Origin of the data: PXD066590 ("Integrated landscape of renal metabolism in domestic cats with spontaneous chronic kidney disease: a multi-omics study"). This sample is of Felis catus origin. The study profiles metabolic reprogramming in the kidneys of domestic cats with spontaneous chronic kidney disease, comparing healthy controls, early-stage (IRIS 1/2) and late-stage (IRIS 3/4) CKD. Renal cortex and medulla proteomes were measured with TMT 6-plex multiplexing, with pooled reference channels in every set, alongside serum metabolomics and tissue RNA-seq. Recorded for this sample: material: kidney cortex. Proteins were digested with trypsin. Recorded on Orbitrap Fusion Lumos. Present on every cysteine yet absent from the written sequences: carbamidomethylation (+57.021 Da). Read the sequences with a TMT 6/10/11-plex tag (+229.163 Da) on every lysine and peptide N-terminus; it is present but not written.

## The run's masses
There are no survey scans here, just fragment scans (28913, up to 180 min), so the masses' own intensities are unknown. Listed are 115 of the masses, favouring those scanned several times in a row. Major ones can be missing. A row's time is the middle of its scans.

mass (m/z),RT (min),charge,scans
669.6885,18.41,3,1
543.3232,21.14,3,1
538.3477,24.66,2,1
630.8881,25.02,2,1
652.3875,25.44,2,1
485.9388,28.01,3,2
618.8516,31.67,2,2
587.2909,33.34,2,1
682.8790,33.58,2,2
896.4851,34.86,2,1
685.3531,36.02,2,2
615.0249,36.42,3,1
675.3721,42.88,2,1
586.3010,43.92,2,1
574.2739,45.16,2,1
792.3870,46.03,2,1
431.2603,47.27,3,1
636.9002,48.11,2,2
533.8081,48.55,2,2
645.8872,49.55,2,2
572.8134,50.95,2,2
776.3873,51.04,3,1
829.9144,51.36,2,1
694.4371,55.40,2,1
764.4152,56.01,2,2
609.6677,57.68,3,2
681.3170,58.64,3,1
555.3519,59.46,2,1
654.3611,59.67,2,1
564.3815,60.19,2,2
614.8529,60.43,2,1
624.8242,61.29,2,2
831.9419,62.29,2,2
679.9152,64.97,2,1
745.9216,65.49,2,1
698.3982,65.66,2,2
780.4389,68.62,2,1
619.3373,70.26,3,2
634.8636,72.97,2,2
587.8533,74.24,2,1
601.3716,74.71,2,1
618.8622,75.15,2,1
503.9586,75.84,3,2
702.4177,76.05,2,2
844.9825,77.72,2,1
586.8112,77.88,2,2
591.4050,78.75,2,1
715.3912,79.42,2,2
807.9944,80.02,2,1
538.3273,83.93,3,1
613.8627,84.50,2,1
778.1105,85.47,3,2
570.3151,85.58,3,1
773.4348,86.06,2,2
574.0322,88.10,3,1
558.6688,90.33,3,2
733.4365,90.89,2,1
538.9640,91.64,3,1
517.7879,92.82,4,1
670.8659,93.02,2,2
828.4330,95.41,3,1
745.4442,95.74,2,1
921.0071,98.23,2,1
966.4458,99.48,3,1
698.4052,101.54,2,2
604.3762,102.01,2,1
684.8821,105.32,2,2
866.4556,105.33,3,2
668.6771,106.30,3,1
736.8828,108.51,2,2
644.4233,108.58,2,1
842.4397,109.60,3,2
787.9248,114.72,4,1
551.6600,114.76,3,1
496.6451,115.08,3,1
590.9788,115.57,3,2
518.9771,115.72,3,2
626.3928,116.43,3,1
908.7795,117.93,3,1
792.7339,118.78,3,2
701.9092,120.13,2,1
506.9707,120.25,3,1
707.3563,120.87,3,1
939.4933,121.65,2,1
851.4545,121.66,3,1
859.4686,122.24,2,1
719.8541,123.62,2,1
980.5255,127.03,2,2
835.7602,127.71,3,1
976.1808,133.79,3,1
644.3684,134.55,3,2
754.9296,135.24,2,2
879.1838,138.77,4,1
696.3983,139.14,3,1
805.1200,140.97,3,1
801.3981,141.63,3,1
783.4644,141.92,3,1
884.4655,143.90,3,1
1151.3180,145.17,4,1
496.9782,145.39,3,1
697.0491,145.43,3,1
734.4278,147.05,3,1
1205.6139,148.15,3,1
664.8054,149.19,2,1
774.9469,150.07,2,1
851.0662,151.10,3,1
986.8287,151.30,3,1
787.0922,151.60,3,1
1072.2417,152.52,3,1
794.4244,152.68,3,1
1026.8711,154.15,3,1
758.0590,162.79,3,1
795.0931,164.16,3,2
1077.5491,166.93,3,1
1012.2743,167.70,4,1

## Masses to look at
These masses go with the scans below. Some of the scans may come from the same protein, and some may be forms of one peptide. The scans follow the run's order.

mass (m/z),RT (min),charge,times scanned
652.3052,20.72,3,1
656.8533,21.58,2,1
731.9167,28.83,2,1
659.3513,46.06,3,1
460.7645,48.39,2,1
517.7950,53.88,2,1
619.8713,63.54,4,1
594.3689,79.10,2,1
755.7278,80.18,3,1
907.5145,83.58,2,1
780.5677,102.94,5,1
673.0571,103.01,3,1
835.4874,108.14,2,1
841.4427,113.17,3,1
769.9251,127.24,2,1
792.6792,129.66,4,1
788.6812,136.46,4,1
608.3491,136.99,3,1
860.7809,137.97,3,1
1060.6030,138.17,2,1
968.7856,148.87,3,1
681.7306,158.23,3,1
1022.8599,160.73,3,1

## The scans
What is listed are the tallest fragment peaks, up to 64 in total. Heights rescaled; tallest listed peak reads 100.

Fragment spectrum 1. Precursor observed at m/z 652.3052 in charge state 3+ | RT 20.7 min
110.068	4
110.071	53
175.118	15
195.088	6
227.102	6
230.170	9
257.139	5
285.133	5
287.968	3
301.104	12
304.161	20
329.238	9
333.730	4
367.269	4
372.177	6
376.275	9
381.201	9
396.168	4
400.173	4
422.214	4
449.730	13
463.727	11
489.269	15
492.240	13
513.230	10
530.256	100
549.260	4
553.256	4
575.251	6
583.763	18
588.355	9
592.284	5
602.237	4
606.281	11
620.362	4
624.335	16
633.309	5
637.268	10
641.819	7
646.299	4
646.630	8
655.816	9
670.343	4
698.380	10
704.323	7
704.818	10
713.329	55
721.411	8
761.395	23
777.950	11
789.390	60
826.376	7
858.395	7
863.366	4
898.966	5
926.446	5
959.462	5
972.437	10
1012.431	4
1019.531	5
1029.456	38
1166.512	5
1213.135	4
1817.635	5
Matched peaks:
y4 530.256
b4 789.390
b10²⁺ 713.329
imm H 110.071
y9 1029.456
a4 761.395
y2 304.161
y10²⁺ 583.763
a3 624.335
b2 489.269
y1 175.118
b6²⁺ 492.240
b8²⁺ 606.281
b5²⁺ 463.727
b10-NH3²⁺ 704.818
y8 972.437
y4-NH3 513.230
b9²⁺ 655.816
cleaved tag 230.170
b1 329.238
p-NH3³⁺ 646.630
b12²⁺ 826.376
y7 858.395
b10-H2O²⁺ 704.323
internal-PE 227.102
internal-HG 195.088
y10-NH3²⁺ 575.251
y10 1166.512
b5 926.446
y9-NH3 1012.431
b7²⁺ 549.260
p-H2O³⁺ 646.299
Call: VCYHHGNNVDPEER
ID confidence: near certain, 99%

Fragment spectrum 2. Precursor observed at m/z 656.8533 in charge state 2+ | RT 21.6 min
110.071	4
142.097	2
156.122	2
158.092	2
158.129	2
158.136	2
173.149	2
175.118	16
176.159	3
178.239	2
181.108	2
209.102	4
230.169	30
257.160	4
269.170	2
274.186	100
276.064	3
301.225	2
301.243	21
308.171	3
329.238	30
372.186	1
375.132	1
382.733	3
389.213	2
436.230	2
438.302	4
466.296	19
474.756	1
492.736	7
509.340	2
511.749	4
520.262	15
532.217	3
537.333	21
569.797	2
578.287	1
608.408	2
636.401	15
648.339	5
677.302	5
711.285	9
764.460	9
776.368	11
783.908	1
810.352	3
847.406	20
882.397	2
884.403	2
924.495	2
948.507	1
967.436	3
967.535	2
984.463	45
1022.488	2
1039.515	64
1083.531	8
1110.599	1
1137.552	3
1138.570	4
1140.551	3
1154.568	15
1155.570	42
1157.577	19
Matched peaks:
y2 274.186
b7 1039.515
y8 984.463
cleaved tag 230.169
b1 329.238
a1 301.243
b3 537.333
y7 847.406
b2 466.296
y1 175.118
b7²⁺ 520.262
b4 636.401
y6 776.368
b5 764.460
y8²⁺ 492.736
p-NH3²⁺ 648.339
y5 677.302
y2-NH3 257.160
a2 438.302
internal-HA 209.102
b7-NH3²⁺ 511.749
imm H 110.071
y8-NH3 967.436
internal-HAV 308.171
b5²⁺ 382.733
y4-NH3 532.217
internal-CD 276.064
y1-NH3 158.092
b6 924.495
a3 509.340
a4 608.408
internal-HAVQ 436.230
y3 389.213
b8²⁺ 569.797
internal-HA-CO 181.108
b7-NH3 1022.488
y3-NH3 372.186
internal-CDV 375.132
Call: VHAVQCDVR
ID confidence: near certain, 99%

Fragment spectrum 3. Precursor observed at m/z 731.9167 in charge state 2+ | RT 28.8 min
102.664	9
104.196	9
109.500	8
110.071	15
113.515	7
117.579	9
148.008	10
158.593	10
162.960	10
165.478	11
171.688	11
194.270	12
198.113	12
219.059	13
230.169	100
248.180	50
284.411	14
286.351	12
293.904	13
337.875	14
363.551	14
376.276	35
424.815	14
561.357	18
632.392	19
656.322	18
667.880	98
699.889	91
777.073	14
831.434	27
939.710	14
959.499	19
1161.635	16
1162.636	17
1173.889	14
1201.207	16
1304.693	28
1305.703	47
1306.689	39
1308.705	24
Matched peaks:
cleaved tag 230.169
y1 376.276
b7 831.434
b9 959.499
y4 632.392
y3 561.357
y10 1162.636
Call: AGSLGSEAGQK
ID confidence: very likely, 90%

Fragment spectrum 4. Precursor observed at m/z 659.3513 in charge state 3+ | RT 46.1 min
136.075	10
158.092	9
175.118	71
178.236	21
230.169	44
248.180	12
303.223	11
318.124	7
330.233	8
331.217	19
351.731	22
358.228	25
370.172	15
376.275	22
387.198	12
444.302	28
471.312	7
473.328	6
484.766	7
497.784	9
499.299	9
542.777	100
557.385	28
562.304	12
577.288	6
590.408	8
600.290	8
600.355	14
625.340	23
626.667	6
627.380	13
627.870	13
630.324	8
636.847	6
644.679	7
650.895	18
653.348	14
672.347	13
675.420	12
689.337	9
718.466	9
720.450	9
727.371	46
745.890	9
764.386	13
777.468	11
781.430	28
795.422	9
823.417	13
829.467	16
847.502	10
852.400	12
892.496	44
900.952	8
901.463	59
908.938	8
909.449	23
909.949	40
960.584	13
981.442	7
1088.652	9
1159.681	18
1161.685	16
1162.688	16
Matched peaks:
y10²⁺ 542.777
y1 175.118
b15²⁺ 901.463
y7 727.371
cleaved tag 230.169
b6 892.496
b3 557.385
b2 444.302
b9²⁺ 625.340
b1 331.217
y3-NH3 370.172
p-H2O³⁺ 653.348
y15²⁺ 823.417
y3 387.198
a1 303.223
b5 777.468
imm Y 136.075
b13²⁺ 795.422
b12²⁺ 745.890
y1-NH3 158.092
b4 720.450
y11²⁺ 600.290
y6 630.324
Call: TIIYGN(deam)SNRPSGVPDR
ID confidence: near certain, 99%

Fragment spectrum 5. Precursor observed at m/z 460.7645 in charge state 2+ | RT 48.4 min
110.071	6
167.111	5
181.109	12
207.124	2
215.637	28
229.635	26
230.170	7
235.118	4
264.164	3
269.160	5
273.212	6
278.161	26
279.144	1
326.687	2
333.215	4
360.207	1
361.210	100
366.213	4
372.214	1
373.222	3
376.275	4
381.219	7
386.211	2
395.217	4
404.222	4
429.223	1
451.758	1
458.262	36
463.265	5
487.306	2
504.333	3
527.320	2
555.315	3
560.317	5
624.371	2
Matched peaks: none
Call: unknown

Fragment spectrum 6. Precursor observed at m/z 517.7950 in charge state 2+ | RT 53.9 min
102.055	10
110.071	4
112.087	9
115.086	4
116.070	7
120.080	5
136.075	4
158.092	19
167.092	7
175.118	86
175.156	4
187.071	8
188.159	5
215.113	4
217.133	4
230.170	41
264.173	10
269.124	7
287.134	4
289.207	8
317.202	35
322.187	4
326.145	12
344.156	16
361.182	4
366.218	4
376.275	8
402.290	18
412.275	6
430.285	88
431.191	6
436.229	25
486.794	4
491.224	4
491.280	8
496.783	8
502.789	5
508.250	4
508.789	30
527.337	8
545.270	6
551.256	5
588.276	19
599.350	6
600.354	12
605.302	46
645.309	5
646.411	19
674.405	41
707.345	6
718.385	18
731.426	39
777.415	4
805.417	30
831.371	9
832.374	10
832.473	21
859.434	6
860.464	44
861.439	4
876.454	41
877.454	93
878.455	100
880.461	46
Matched peaks:
b2 430.285
y1 175.118
y5 605.302
b6 860.464
cleaved tag 230.170
b4 674.405
b5 731.426
b1 317.202
p-H2O²⁺ 508.789
a6 832.473
y1-NH3 158.092
y5-NH3 588.276
a4 646.411
y6 718.385
a2 402.290
y3-NH3 344.156
imm E 102.055
imm R-NH3 112.087
b3 527.337
internal-GE 187.071
a1 289.207
internal-PFGE 431.191
b2-H2O 412.275
imm F 120.080
y4-NH3 491.224
y4 508.250
y2-NH3 287.134
y3 361.182
Call: SLPFGER
ID confidence: near certain, 99%

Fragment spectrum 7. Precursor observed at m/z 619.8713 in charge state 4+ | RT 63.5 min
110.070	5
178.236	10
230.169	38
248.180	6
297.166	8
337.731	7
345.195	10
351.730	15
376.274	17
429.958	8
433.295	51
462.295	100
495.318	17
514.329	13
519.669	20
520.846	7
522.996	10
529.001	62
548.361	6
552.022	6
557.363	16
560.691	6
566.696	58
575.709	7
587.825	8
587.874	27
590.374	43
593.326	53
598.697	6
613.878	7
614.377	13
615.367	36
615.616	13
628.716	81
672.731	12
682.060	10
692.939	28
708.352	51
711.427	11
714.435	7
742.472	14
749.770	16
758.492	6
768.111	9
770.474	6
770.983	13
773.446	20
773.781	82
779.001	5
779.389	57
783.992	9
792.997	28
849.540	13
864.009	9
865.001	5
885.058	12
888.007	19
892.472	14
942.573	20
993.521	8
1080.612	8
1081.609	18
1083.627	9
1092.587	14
Matched peaks:
b6³⁺ 462.295
b11³⁺ 628.716
b8³⁺ 529.001
b9³⁺ 566.696
y5 779.389
y3 593.326
y4 708.352
y2 433.295
b10³⁺ 590.374
cleaved tag 230.169
p-H2O⁴⁺ 615.367
b8²⁺ 792.997
b6²⁺ 692.939
b11²⁺ 942.573
y12²⁺ 888.007
y1 376.274
b7³⁺ 495.318
b2²⁺ 351.730
y6 892.472
b7²⁺ 742.472
y8 1092.587
b9²⁺ 849.540
p-NH3⁴⁺ 615.616
b10²⁺ 885.058
y13³⁺ 711.427
b1 345.195
b12³⁺ 682.060
b8-H2O²⁺ 783.992
y3²⁺ 297.166
y7 993.521
Call: DKPLKDVTIADCGK
ID confidence: near certain, 99%

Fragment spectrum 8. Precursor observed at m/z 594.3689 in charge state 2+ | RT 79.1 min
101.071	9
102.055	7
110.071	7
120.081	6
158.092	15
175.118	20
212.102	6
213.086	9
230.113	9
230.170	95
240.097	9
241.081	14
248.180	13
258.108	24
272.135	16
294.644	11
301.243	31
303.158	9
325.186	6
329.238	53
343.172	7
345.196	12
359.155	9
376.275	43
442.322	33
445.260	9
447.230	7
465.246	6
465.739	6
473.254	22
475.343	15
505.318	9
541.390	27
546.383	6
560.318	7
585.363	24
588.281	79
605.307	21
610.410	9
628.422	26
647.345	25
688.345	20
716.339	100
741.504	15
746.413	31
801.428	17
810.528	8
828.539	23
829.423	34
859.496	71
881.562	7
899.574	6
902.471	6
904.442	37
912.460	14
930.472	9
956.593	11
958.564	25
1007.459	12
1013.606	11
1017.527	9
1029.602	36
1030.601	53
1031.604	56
Matched peaks:
cleaved tag 230.170
y9 859.496
b1 329.238
b2 442.322
a1 301.243
y8 746.413
b3 541.390
b4 628.422
y7 647.345
p-H2O²⁺ 585.363
b6 828.539
y1 175.118
y3-NH3 272.135
y1-NH3 158.092
b5 741.504
b8 956.593
b4-H2O 610.410
b6-H2O 810.528
b7-H2O 881.562
y5 447.230
y6 560.318
y4-NH3 343.172
b7 899.574
Call: VLVSLSAGGR
ID confidence: near certain, 99%

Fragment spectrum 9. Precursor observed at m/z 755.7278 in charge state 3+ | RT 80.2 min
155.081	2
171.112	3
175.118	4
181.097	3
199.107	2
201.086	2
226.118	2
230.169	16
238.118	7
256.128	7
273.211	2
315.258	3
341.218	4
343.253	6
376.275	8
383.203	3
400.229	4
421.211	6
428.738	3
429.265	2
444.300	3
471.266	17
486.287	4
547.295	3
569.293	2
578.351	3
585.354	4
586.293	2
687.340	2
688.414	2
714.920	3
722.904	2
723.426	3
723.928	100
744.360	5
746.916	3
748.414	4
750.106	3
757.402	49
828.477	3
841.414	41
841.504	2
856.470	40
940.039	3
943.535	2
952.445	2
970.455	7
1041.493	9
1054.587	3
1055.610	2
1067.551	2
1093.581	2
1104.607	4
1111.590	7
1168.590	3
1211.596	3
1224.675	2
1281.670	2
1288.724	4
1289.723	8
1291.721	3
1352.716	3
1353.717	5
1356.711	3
Matched peaks:
b6 757.402
y8 841.414
b7 856.470
y4 471.266
cleaved tag 230.169
y10 1041.493
y9 970.455
b10 1111.590
internal-PTG 256.128
internal-PTG-H2O 238.118
y8²⁺ 421.211
y7 744.360
y3 400.229
b4 585.354
b3 486.287
y1 175.118
internal-PT-H2O 181.097
y3-NH3 383.203
y12 1211.596
a7 828.477
internal-GL 171.112
y5 586.293
internal-PT 199.107
y9-H2O 952.445
internal-AE 201.086
y6 687.340
b2 429.265
internal-PTGLAE 569.293
internal-PQ 226.118
internal-PG 155.081
a1 273.211
b10-H2O 1093.581
b11 1224.675
Call: AQGVGDVPTGLAEPGTDAPQR
ID confidence: near certain, 99%

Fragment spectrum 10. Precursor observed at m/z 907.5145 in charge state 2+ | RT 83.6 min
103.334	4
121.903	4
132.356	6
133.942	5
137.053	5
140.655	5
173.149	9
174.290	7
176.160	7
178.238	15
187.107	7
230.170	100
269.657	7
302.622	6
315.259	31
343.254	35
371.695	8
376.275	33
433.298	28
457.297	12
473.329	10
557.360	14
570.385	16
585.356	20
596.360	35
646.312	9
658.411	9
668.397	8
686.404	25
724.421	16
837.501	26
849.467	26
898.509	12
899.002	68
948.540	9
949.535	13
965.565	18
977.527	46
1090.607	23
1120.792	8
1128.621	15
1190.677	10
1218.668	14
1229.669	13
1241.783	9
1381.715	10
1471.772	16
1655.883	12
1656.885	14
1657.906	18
Matched peaks:
cleaved tag 230.170
p-NH3²⁺ 899.002
b6 977.527
b1 343.254
y3 596.360
y1 376.275
a1 315.259
y2 433.298
y5 837.501
b5 849.467
b4 686.404
b7 1090.607
b3 585.356
y6 965.565
y4 724.421
y10 1471.772
y7 1128.621
a3 557.360
b8 1218.668
y8 1229.669
a6 949.535
b2 457.297
p-H2O²⁺ 898.509
a8 1190.677
y6-NH3 948.540
a4 658.411
b4-H2O 668.397
Call: INQTYQLQYGK
ID confidence: near certain, 99%

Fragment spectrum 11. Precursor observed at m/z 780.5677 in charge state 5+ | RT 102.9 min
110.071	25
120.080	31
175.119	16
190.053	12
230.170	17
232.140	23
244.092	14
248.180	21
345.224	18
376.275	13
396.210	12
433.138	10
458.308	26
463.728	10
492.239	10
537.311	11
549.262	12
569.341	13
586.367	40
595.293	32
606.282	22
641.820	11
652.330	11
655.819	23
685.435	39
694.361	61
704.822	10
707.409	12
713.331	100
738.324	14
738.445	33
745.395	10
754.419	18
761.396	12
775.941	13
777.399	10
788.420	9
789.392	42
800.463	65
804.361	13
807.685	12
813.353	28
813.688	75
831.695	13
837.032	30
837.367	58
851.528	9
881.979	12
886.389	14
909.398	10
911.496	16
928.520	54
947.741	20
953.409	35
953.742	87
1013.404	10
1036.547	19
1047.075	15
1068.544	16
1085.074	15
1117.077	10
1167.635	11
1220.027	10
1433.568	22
Relative to scan 1, the neutral mass is about 1943.91 Da heavier. Shared peaks include scan 1's b4, b5²⁺, b6²⁺, b7²⁺, b8²⁺, b9²⁺, b10²⁺ and y1.
Matched peaks:
b10²⁺ 713.331
b22³⁺+i 953.742
b18³⁺+i 813.688
y7 800.463
b19³⁺+i 837.367
y8 928.520
b4 789.392
y5 586.367
y6 685.435
b22³⁺ 953.409
imm F 120.080
b19³⁺ 837.032
b18³⁺ 813.353
y4 458.308
imm H 110.071
b9²⁺ 655.819
y2 232.140
b8²⁺ 606.282
y3 345.224
cleaved tag 230.170
y1 175.119
y8-NH3 911.496
internal-QD 244.092
y5-NH3 569.341
a4 761.396
b7²⁺ 549.262
b3 652.330
b6²⁺ 492.239
b10-NH3²⁺ 704.822
b5²⁺ 463.728
Call: VCYHHGNNVDPEERDCPEAFSDIQDVQILGR
ID confidence: near certain, 99%

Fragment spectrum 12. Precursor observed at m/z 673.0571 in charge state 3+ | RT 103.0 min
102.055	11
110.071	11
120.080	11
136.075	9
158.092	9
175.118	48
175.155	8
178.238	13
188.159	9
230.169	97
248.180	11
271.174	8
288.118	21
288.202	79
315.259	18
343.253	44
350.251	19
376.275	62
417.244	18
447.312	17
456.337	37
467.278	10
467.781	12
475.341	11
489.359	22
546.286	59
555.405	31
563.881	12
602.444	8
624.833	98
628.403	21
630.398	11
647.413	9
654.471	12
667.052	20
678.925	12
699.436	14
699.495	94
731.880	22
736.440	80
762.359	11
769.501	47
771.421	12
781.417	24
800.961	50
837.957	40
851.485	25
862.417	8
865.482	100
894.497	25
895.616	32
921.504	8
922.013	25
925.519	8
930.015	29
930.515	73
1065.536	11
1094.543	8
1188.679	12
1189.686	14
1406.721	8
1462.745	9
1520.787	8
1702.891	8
Matched peaks:
b11²⁺ 865.482
y8²⁺ 624.833
cleaved tag 230.169
b9²⁺ 736.440
y2 288.202
y4 546.286
b10²⁺ 800.961
y1 175.118
b5 769.501
b1 343.253
y12²⁺ 837.957
b2 456.337
b3 555.405
y11²⁺ 781.417
y10²⁺ 731.880
b7²⁺ 628.403
p-H2O³⁺ 667.052
y3 417.244
a1 315.259
b8²⁺ 678.925
b6²⁺ 563.881
b4 654.471
imm E 102.055
y6 762.359
y10 1462.745
y1-NH3 158.092
y2-NH3 271.174
Call: LLVVDKETDEELR
ID confidence: near certain, 99%

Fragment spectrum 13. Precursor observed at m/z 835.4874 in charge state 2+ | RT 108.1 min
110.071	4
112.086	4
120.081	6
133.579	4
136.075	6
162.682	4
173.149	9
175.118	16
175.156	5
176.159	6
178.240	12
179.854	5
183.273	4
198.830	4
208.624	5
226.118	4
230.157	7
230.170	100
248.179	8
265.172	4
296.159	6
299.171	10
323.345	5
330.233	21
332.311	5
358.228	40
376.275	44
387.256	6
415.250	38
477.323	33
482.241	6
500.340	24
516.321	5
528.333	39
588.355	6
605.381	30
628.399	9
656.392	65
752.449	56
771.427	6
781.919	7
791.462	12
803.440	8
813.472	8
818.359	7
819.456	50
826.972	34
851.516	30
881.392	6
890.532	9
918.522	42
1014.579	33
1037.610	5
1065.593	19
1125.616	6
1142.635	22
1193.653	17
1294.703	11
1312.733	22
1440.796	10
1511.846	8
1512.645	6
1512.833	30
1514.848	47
Matched peaks:
cleaved tag 230.170
b4 656.392
y4 752.449
b5 819.456
y1 376.275
b6 918.522
b1 358.228
b3 528.333
b2 415.250
p-NH3²⁺ 826.972
y6 1014.579
y2 477.323
y3 605.381
y5 851.516
a3 500.340
y9 1312.733
y7 1142.635
a1 330.233
b7 1065.593
b8 1193.653
a5 791.462
b9 1294.703
internal-GIQ 299.171
a6 890.532
a4 628.399
y7-NH3 1125.616
imm Y 136.075
a2 387.256
y3-NH3 588.355
imm F 120.081
Call: QGIQYVFQTK
ID confidence: near certain, 99%

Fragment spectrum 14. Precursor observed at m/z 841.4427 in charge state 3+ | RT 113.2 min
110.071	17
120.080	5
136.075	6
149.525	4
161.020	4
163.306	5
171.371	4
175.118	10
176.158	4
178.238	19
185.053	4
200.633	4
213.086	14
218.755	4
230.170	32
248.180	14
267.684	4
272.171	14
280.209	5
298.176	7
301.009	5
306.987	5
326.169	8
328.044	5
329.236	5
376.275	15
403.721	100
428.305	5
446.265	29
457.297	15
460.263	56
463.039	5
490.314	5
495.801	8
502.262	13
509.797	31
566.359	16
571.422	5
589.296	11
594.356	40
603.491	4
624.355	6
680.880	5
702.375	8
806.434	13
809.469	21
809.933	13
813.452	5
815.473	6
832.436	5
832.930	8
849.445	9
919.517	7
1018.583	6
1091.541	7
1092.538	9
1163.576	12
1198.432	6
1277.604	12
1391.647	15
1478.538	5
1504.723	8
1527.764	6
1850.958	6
Matched peaks:
b6²⁺ 403.721
b7²⁺ 460.263
b4 594.356
cleaved tag 230.170
b8²⁺ 509.797
imm H 110.071
a4 566.359
y13 1391.647
b3 457.297
internal-PD 213.086
y4 502.262
b6 806.434
y11 1163.576
y12 1277.604
y5 589.296
y1 175.118
y10 1092.538
y7 849.445
y6 702.375
internal-PDI 326.169
y14 1504.723
internal-ISP 298.176
b7 919.517
b8 1018.583
b1 329.236
imm F 120.080
Call: VAGHPDIVINNAAGN(deam)FISPTER
ID confidence: likely, 70%
Could also be: VAGHPDIVINN(deam)AAGNFISPTER, long shot, 20%
The peaks do not settle the modification site.

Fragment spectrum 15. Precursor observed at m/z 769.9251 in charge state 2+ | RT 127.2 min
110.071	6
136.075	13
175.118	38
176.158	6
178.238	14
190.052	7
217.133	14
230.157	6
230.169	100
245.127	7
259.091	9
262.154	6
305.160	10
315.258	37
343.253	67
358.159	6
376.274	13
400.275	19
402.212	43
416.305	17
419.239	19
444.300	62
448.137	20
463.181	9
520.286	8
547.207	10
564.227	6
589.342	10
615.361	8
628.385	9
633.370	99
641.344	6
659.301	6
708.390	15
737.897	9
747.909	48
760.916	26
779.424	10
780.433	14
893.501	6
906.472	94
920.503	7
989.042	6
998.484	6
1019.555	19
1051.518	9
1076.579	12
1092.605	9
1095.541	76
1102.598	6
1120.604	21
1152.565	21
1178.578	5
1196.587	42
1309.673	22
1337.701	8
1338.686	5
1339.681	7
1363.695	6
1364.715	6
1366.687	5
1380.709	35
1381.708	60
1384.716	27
Matched peaks:
cleaved tag 230.169
y5 633.370
b6 906.472
y9 1095.541
b1 343.253
b2 444.300
y3-NH3 402.212
y10 1196.587
y1 175.118
a1 315.258
p-H2O²⁺ 760.916
b8 1120.604
b7 1019.555
y3 419.239
a2 416.305
internal-PF-CO 217.133
imm Y 136.075
y2-NH3 305.160
b4 628.385
internal-PSYD 463.181
a8 1092.605
y4 520.286
y5-H2O 615.361
internal-PF 245.127
b10 1364.715
b8-H2O 1102.598
y8 998.484
y10-H2O 1178.578
Call: LTPSYDLTPFR
ID confidence: near certain, 99%

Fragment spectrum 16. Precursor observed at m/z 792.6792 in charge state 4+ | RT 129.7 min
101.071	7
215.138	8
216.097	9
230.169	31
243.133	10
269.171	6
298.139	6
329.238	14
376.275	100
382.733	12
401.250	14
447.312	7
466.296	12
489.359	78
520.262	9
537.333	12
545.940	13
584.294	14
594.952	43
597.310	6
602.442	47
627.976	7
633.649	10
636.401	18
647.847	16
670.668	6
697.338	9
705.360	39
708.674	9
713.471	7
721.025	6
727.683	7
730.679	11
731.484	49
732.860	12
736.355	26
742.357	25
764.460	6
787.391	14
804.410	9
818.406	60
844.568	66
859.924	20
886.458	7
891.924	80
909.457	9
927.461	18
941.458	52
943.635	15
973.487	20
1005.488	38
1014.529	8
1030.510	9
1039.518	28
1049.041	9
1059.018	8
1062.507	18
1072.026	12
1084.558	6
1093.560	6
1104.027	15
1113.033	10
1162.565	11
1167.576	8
Compared with scan 2, the neutral mass is about 1855.00 Da heavier. Shared peaks include scan 2's b1, b2, b3, b4, b5, b5²⁺, b7 and b7²⁺.
Matched peaks:
y1 376.275
b13²⁺ 891.924
y2 489.359
y5 844.568
b12²⁺ 818.406
b14²⁺ 941.458
y4 731.484
y3 602.442
b13³⁺ 594.952
b10²⁺ 705.360
b15²⁺ 1005.488
cleaved tag 230.169
b7 1039.518
b17³⁺ 742.357
b16²⁺ 1062.507
b4 636.401
b9²⁺ 647.847
y6 943.635
b17-H2O²⁺ 1104.027
b1 329.238
b12³⁺ 545.940
b5²⁺ 382.733
b2 466.296
b3 537.333
b18²⁺ 1162.565
b17²⁺ 1113.033
internal-LE 243.133
b7²⁺ 520.262
internal-NT 216.097
b16³⁺ 708.674
internal-LE-CO 215.138
b14³⁺ 627.976
y4-H2O 713.471
imm Q 101.071
b5 764.460
b3²⁺ 269.171
Call: VHAVQCDVRDPEM(ox)VQNTVLELIK
ID confidence: near certain, 99%

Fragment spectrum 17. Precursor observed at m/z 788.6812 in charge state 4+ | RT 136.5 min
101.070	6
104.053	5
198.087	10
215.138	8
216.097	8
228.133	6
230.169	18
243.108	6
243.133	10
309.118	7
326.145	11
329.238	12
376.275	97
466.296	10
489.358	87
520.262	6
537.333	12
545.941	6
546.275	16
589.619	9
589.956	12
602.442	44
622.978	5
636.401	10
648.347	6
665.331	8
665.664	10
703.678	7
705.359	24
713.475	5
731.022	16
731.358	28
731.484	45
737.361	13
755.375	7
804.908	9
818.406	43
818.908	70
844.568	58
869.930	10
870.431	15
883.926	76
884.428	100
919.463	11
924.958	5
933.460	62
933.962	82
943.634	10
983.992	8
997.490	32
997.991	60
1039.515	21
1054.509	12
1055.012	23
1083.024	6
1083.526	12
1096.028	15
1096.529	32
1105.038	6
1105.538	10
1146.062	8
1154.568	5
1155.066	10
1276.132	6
Compared with scan 16, the neutral mass is about 15.99 Da lighter. Shared peaks include that scan's b12²⁺, b12³⁺, y1, y2, y3, y4, y5 and y6. Shifted by that mass, divided by the ion's charge: scan 16's b13²⁺ to 883.926, b13³⁺ to 589.619, b14²⁺ to 933.460, b15²⁺ to 997.490, b16²⁺ to 1054.509.
Matched peaks:
b13²⁺+i 884.428
y1 376.275
y2 489.358
b14²⁺+i 933.962
b13²⁺ 883.926
b12²⁺+i 818.908
b14²⁺ 933.460
b15²⁺+i 997.991
y5 844.568
y4 731.484
y3 602.442
b12²⁺ 818.406
b17-NH3²⁺ 1096.529
b15²⁺ 997.490
b10²⁺ 705.359
b16²⁺+i 1055.012
b7 1039.515
cleaved tag 230.169
b17-H2O²⁺ 1096.028
b13³⁺+i 589.956
b3 537.333
b1 329.238
b16²⁺ 1054.509
b15³⁺+i 665.664
internal-LE 243.133
b18²⁺+i 1155.066
b2 466.296
b4 636.401
y6 943.634
b17²⁺+i 1105.538
internal-NT-H2O 198.087
b13³⁺ 589.619
b18-NH3²⁺ 1146.062
internal-NT 216.097
b15³⁺ 665.331
internal-LE-CO 215.138
b12³⁺ 545.941
b17²⁺ 1105.038
internal-VQ 228.133
b7²⁺ 520.262
internal-QN 243.108
imm Q 101.070
imm M 104.053
y4-H2O 713.475
b18²⁺ 1154.568
Call: VHAVQCDVRDPEMVQNTVLELIK
ID confidence: near certain, 99%

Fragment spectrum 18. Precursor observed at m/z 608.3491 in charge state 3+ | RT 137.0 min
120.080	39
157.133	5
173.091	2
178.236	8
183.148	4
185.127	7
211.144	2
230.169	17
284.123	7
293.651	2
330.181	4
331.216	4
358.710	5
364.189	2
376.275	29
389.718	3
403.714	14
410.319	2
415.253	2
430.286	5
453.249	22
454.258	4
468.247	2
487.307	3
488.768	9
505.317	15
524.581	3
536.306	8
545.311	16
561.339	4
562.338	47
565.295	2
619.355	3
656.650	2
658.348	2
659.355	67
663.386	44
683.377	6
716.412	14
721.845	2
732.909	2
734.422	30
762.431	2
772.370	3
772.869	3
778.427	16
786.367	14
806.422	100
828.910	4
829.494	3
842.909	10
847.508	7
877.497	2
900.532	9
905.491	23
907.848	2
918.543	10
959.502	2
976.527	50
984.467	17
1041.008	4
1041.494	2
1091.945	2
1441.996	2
Matched peaks:
b5 806.422
b4 659.355
b7 976.527
y3 562.338
y4 663.386
imm F 120.080
y5 734.422
y1 376.275
b6 905.491
cleaved tag 230.169
b3 545.311
a5 778.427
y2 505.317
y5-H2O 716.412
y7 918.543
y7-H2O 900.532
internal-AL 185.127
y6 847.508
y5-H2O²⁺ 358.710
internal-AL-CO 157.133
b2 430.286
b1 331.216
y2-H2O 487.307
y6-H2O 829.494
a6 877.497
internal-AT 173.091
b7-NH3 959.502
y6-H2O²⁺ 415.253
Call: TVDNFVALATGEK
ID confidence: near certain, 99%

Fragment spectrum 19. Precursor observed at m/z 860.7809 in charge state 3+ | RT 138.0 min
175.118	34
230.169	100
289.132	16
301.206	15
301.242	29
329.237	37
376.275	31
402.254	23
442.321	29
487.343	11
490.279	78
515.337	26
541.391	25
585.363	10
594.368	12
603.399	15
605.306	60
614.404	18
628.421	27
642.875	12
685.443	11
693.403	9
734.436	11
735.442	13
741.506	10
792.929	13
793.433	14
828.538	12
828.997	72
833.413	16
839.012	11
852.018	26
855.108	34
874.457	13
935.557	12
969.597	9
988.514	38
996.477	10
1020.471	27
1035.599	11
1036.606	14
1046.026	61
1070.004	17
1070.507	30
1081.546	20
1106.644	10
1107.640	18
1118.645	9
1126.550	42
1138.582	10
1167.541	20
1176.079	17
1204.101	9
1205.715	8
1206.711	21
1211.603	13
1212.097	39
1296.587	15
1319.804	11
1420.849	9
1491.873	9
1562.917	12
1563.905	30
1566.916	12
Relative to scan 8, the neutral mass is about 1392.60 Da heavier. Recurring here: scan 8's b1, b2, b3, b4, b5, b6 and y1.
Matched peaks:
cleaved tag 230.169
y4 490.279
b18²⁺ 1046.026
y5 605.306
y21²⁺ 1126.550
b17²⁺ 988.514
b1 329.237
p-NH3³⁺ 855.108
y1 175.118
y20²⁺+i 1070.507
b2 442.321
a1 301.242
b4 628.421
y19²⁺ 1020.471
b3 541.391
y10 1167.541
b19²⁺ 1081.546
y20²⁺ 1070.004
y7 833.413
y2-NH3 289.132
y11 1296.587
b14²⁺+i 793.433
b14²⁺ 792.929
b15²⁺ 874.457
b11²⁺ 642.875
b6 828.538
b10²⁺ 585.363
y8 996.477
b5 741.506
Call: VLVSLSAGGRDEGNYLDDALMR
ID confidence: near certain, 99%

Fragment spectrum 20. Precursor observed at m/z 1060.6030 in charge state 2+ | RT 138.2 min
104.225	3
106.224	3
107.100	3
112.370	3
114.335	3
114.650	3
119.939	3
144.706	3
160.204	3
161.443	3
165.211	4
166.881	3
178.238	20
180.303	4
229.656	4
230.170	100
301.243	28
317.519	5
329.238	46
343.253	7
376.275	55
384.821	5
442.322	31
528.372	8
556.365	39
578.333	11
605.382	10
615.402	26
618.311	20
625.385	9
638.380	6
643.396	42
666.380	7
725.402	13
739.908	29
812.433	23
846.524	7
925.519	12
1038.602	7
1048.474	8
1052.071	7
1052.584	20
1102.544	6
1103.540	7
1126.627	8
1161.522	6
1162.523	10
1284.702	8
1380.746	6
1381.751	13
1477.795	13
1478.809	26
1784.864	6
Matched peaks:
cleaved tag 230.170
y1 376.275
b1 329.238
b4 643.396
b3 556.365
b2 442.322
a1 301.243
a4 615.402
y5 812.433
y12 1477.795
y4 725.402
y6 925.519
y3 578.333
b4-H2O 625.385
a3 528.372
y7 1038.602
y11 1380.746
Call: VLNSPPGTSLISFSDK
ID confidence: near certain, 99%

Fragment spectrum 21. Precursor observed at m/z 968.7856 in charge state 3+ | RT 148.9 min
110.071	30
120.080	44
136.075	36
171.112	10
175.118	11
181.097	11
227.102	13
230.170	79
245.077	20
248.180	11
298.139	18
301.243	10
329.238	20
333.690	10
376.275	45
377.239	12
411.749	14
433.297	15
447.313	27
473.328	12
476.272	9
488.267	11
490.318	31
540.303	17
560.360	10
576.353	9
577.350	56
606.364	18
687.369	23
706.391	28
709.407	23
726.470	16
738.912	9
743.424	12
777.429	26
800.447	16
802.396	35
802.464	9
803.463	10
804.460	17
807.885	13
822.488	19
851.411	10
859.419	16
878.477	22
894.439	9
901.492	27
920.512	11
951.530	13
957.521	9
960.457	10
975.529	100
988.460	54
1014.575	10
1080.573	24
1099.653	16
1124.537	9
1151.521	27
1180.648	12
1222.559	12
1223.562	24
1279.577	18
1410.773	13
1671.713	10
Matched peaks:
y8 975.529
cleaved tag 230.170
y4 577.350
b6 988.460
y1 376.275
imm F 120.080
imm Y 136.075
b4 802.396
y3 490.318
y5 706.391
b7 1151.521
y6 777.429
b3 687.369
y7 878.477
internal-DE 245.077
b9 1279.577
b2 540.303
b5 859.419
y2 433.297
b8 1222.559
b1 377.239
y8²⁺ 488.267
y8-H2O 957.521
Call: FYFN(deam)GEYAGFDEMQPTAESGGK
ID confidence: near certain, 99%

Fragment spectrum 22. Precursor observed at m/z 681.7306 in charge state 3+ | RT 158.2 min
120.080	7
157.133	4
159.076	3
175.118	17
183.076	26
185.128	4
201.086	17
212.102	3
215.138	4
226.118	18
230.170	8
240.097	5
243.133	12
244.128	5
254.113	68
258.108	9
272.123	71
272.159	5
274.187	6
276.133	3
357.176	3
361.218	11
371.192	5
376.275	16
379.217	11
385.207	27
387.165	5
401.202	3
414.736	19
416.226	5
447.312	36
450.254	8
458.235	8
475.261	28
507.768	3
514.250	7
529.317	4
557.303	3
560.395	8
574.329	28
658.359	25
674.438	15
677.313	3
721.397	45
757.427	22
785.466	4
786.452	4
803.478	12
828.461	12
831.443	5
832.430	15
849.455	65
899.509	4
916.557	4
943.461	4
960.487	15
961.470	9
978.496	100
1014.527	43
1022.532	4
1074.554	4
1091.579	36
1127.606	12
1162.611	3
Matched peaks:
b8 1014.527
y2 447.312
b4 658.359
b5 757.427
y1 376.275
y4 674.438
b6 828.461
y5 803.478
b9 1127.606
internal-AAD 258.108
y3 560.395
cleaved tag 230.170
internal-EVAA 371.192
b3 529.317
b7 899.509
y5-NH3 786.452
y6 916.557
y5-H2O 785.466
internal-LEN 357.176
Call: AEVEVAADLLENLAK
ID confidence: near certain, 99%

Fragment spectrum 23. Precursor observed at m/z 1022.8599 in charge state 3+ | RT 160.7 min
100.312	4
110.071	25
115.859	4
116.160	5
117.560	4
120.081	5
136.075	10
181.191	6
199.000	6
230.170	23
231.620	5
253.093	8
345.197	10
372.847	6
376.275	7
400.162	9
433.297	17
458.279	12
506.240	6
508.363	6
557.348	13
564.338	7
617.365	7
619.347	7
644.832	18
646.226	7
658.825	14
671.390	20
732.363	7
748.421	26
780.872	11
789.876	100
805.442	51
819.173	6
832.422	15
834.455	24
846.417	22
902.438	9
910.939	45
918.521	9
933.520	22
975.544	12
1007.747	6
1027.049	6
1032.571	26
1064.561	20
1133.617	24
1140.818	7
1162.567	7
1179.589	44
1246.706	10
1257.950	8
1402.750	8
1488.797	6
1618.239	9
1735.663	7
Matched peaks:
b11²⁺ 789.876
y6 805.442
b13²⁺ 910.939
b8 1179.589
y5 748.421
y9 1032.571
imm H 110.071
y10 1133.617
b5 834.455
cleaved tag 230.170
b6 933.520
b12²⁺ 846.417
b4 671.390
b7 1064.561
y2 433.297
b9²⁺ 658.825
b3 557.348
b2 458.279
y8 975.544
b11-H2O²⁺ 780.872
b1 345.197
imm Y 136.075
y11 1246.706
y7 918.521
internal-DHF 400.162
internal-DH 253.093
b8-NH3 1162.567
y3 564.338
y1 376.275
b10²⁺ 732.363
imm F 120.081
Call: DIVNYVMDHFDIEITGGLGPSMGK
ID confidence: near certain, 99%

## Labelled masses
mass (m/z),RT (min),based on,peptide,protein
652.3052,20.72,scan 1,VCYHHGNNVDPEER,PIPOX
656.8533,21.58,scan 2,VHAVQCDVR,NADK
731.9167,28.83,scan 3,AGSLGSEAGQK,NHERF2
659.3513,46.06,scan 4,TIIYGN(deam)SNRPSGVPDR,Ig lambda variable (A0A291NHB8)
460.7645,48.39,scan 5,no label,-
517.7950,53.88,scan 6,SLPFGER,DPP7
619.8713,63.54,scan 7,DKPLKDVTIADCGK,PPIB
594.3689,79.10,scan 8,VLVSLSAGGR,ANXA5
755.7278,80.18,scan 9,AQGVGDVPTGLAEPGTDAPQR,PPM1F
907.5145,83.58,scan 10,INQTYQLQYGK,ANXA5
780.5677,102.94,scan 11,VCYHHGNNVDPEERDCPEAFSDIQDVQILGR,PIPOX
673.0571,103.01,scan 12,LLVVDKETDEELR,NHERF2
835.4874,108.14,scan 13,QGIQYVFQTK,AGXT
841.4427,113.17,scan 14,VAGHPDIVINNAAGN(deam)FISPTER (site uncertain),NADK
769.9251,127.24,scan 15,LTPSYDLTPFR,PIPOX
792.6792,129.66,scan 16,VHAVQCDVRDPEM(ox)VQNTVLELIK,NADK
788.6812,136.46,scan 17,VHAVQCDVRDPEMVQNTVLELIK,NADK
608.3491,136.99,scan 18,TVDNFVALATGEK,PPIB
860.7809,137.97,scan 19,VLVSLSAGGRDEGNYLDDALMR,ANXA5
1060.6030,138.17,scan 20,VLNSPPGTSLISFSDK,AGXT
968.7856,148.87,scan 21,FYFN(deam)GEYAGFDEMQPTAESGGK,PSPH
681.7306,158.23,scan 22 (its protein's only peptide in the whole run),AEVEVAADLLENLAK,GET4 (rests on one peptide)
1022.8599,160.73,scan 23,DIVNYVMDHFDIEITGGLGPSMGK,AGXT

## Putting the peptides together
- Scans 1, 11 and 15: 3 peptides of FAD dependent oxidoreductase domain-containing protein (PIPOX, A0ABI8ALK1). These scans cover residues 272-302 and 370-380 of its 392 residues.
- Scans 2, 14, 16 and 17: 3 peptides of 2,4-dienoyl-CoA reductase 1 (NADK, A0ABI7YMC4). These scans cover residues 308-352 of its 532 residues.
- Scans 3 and 12: 2 peptides of Na(+)/H(+) exchange regulatory cofactor NHE-RF (NHERF2, A0ABI7W9A5). These scans cover residues 105-117 and 148-158 of its 357 residues.
- Scans 7 and 18: 2 peptides of Peptidyl-prolyl cis-trans isomerase (PPIB, G3XEW6). These scans cover residues 72-84 and 191-204 of its 216 residues.
- Scans 8, 10 and 19: 3 peptides of Annexin (ANXA5, A0ABI7ZFW7). These scans cover residues 145-155 and 172-193 of its 340 residues.
- Scans 13, 20 and 23: 3 peptides of Alanine--glyoxylate aminotransferase (AGXT, P41689). These scans cover residues 84-93, 232-247 and 356-379 of its 414 residues.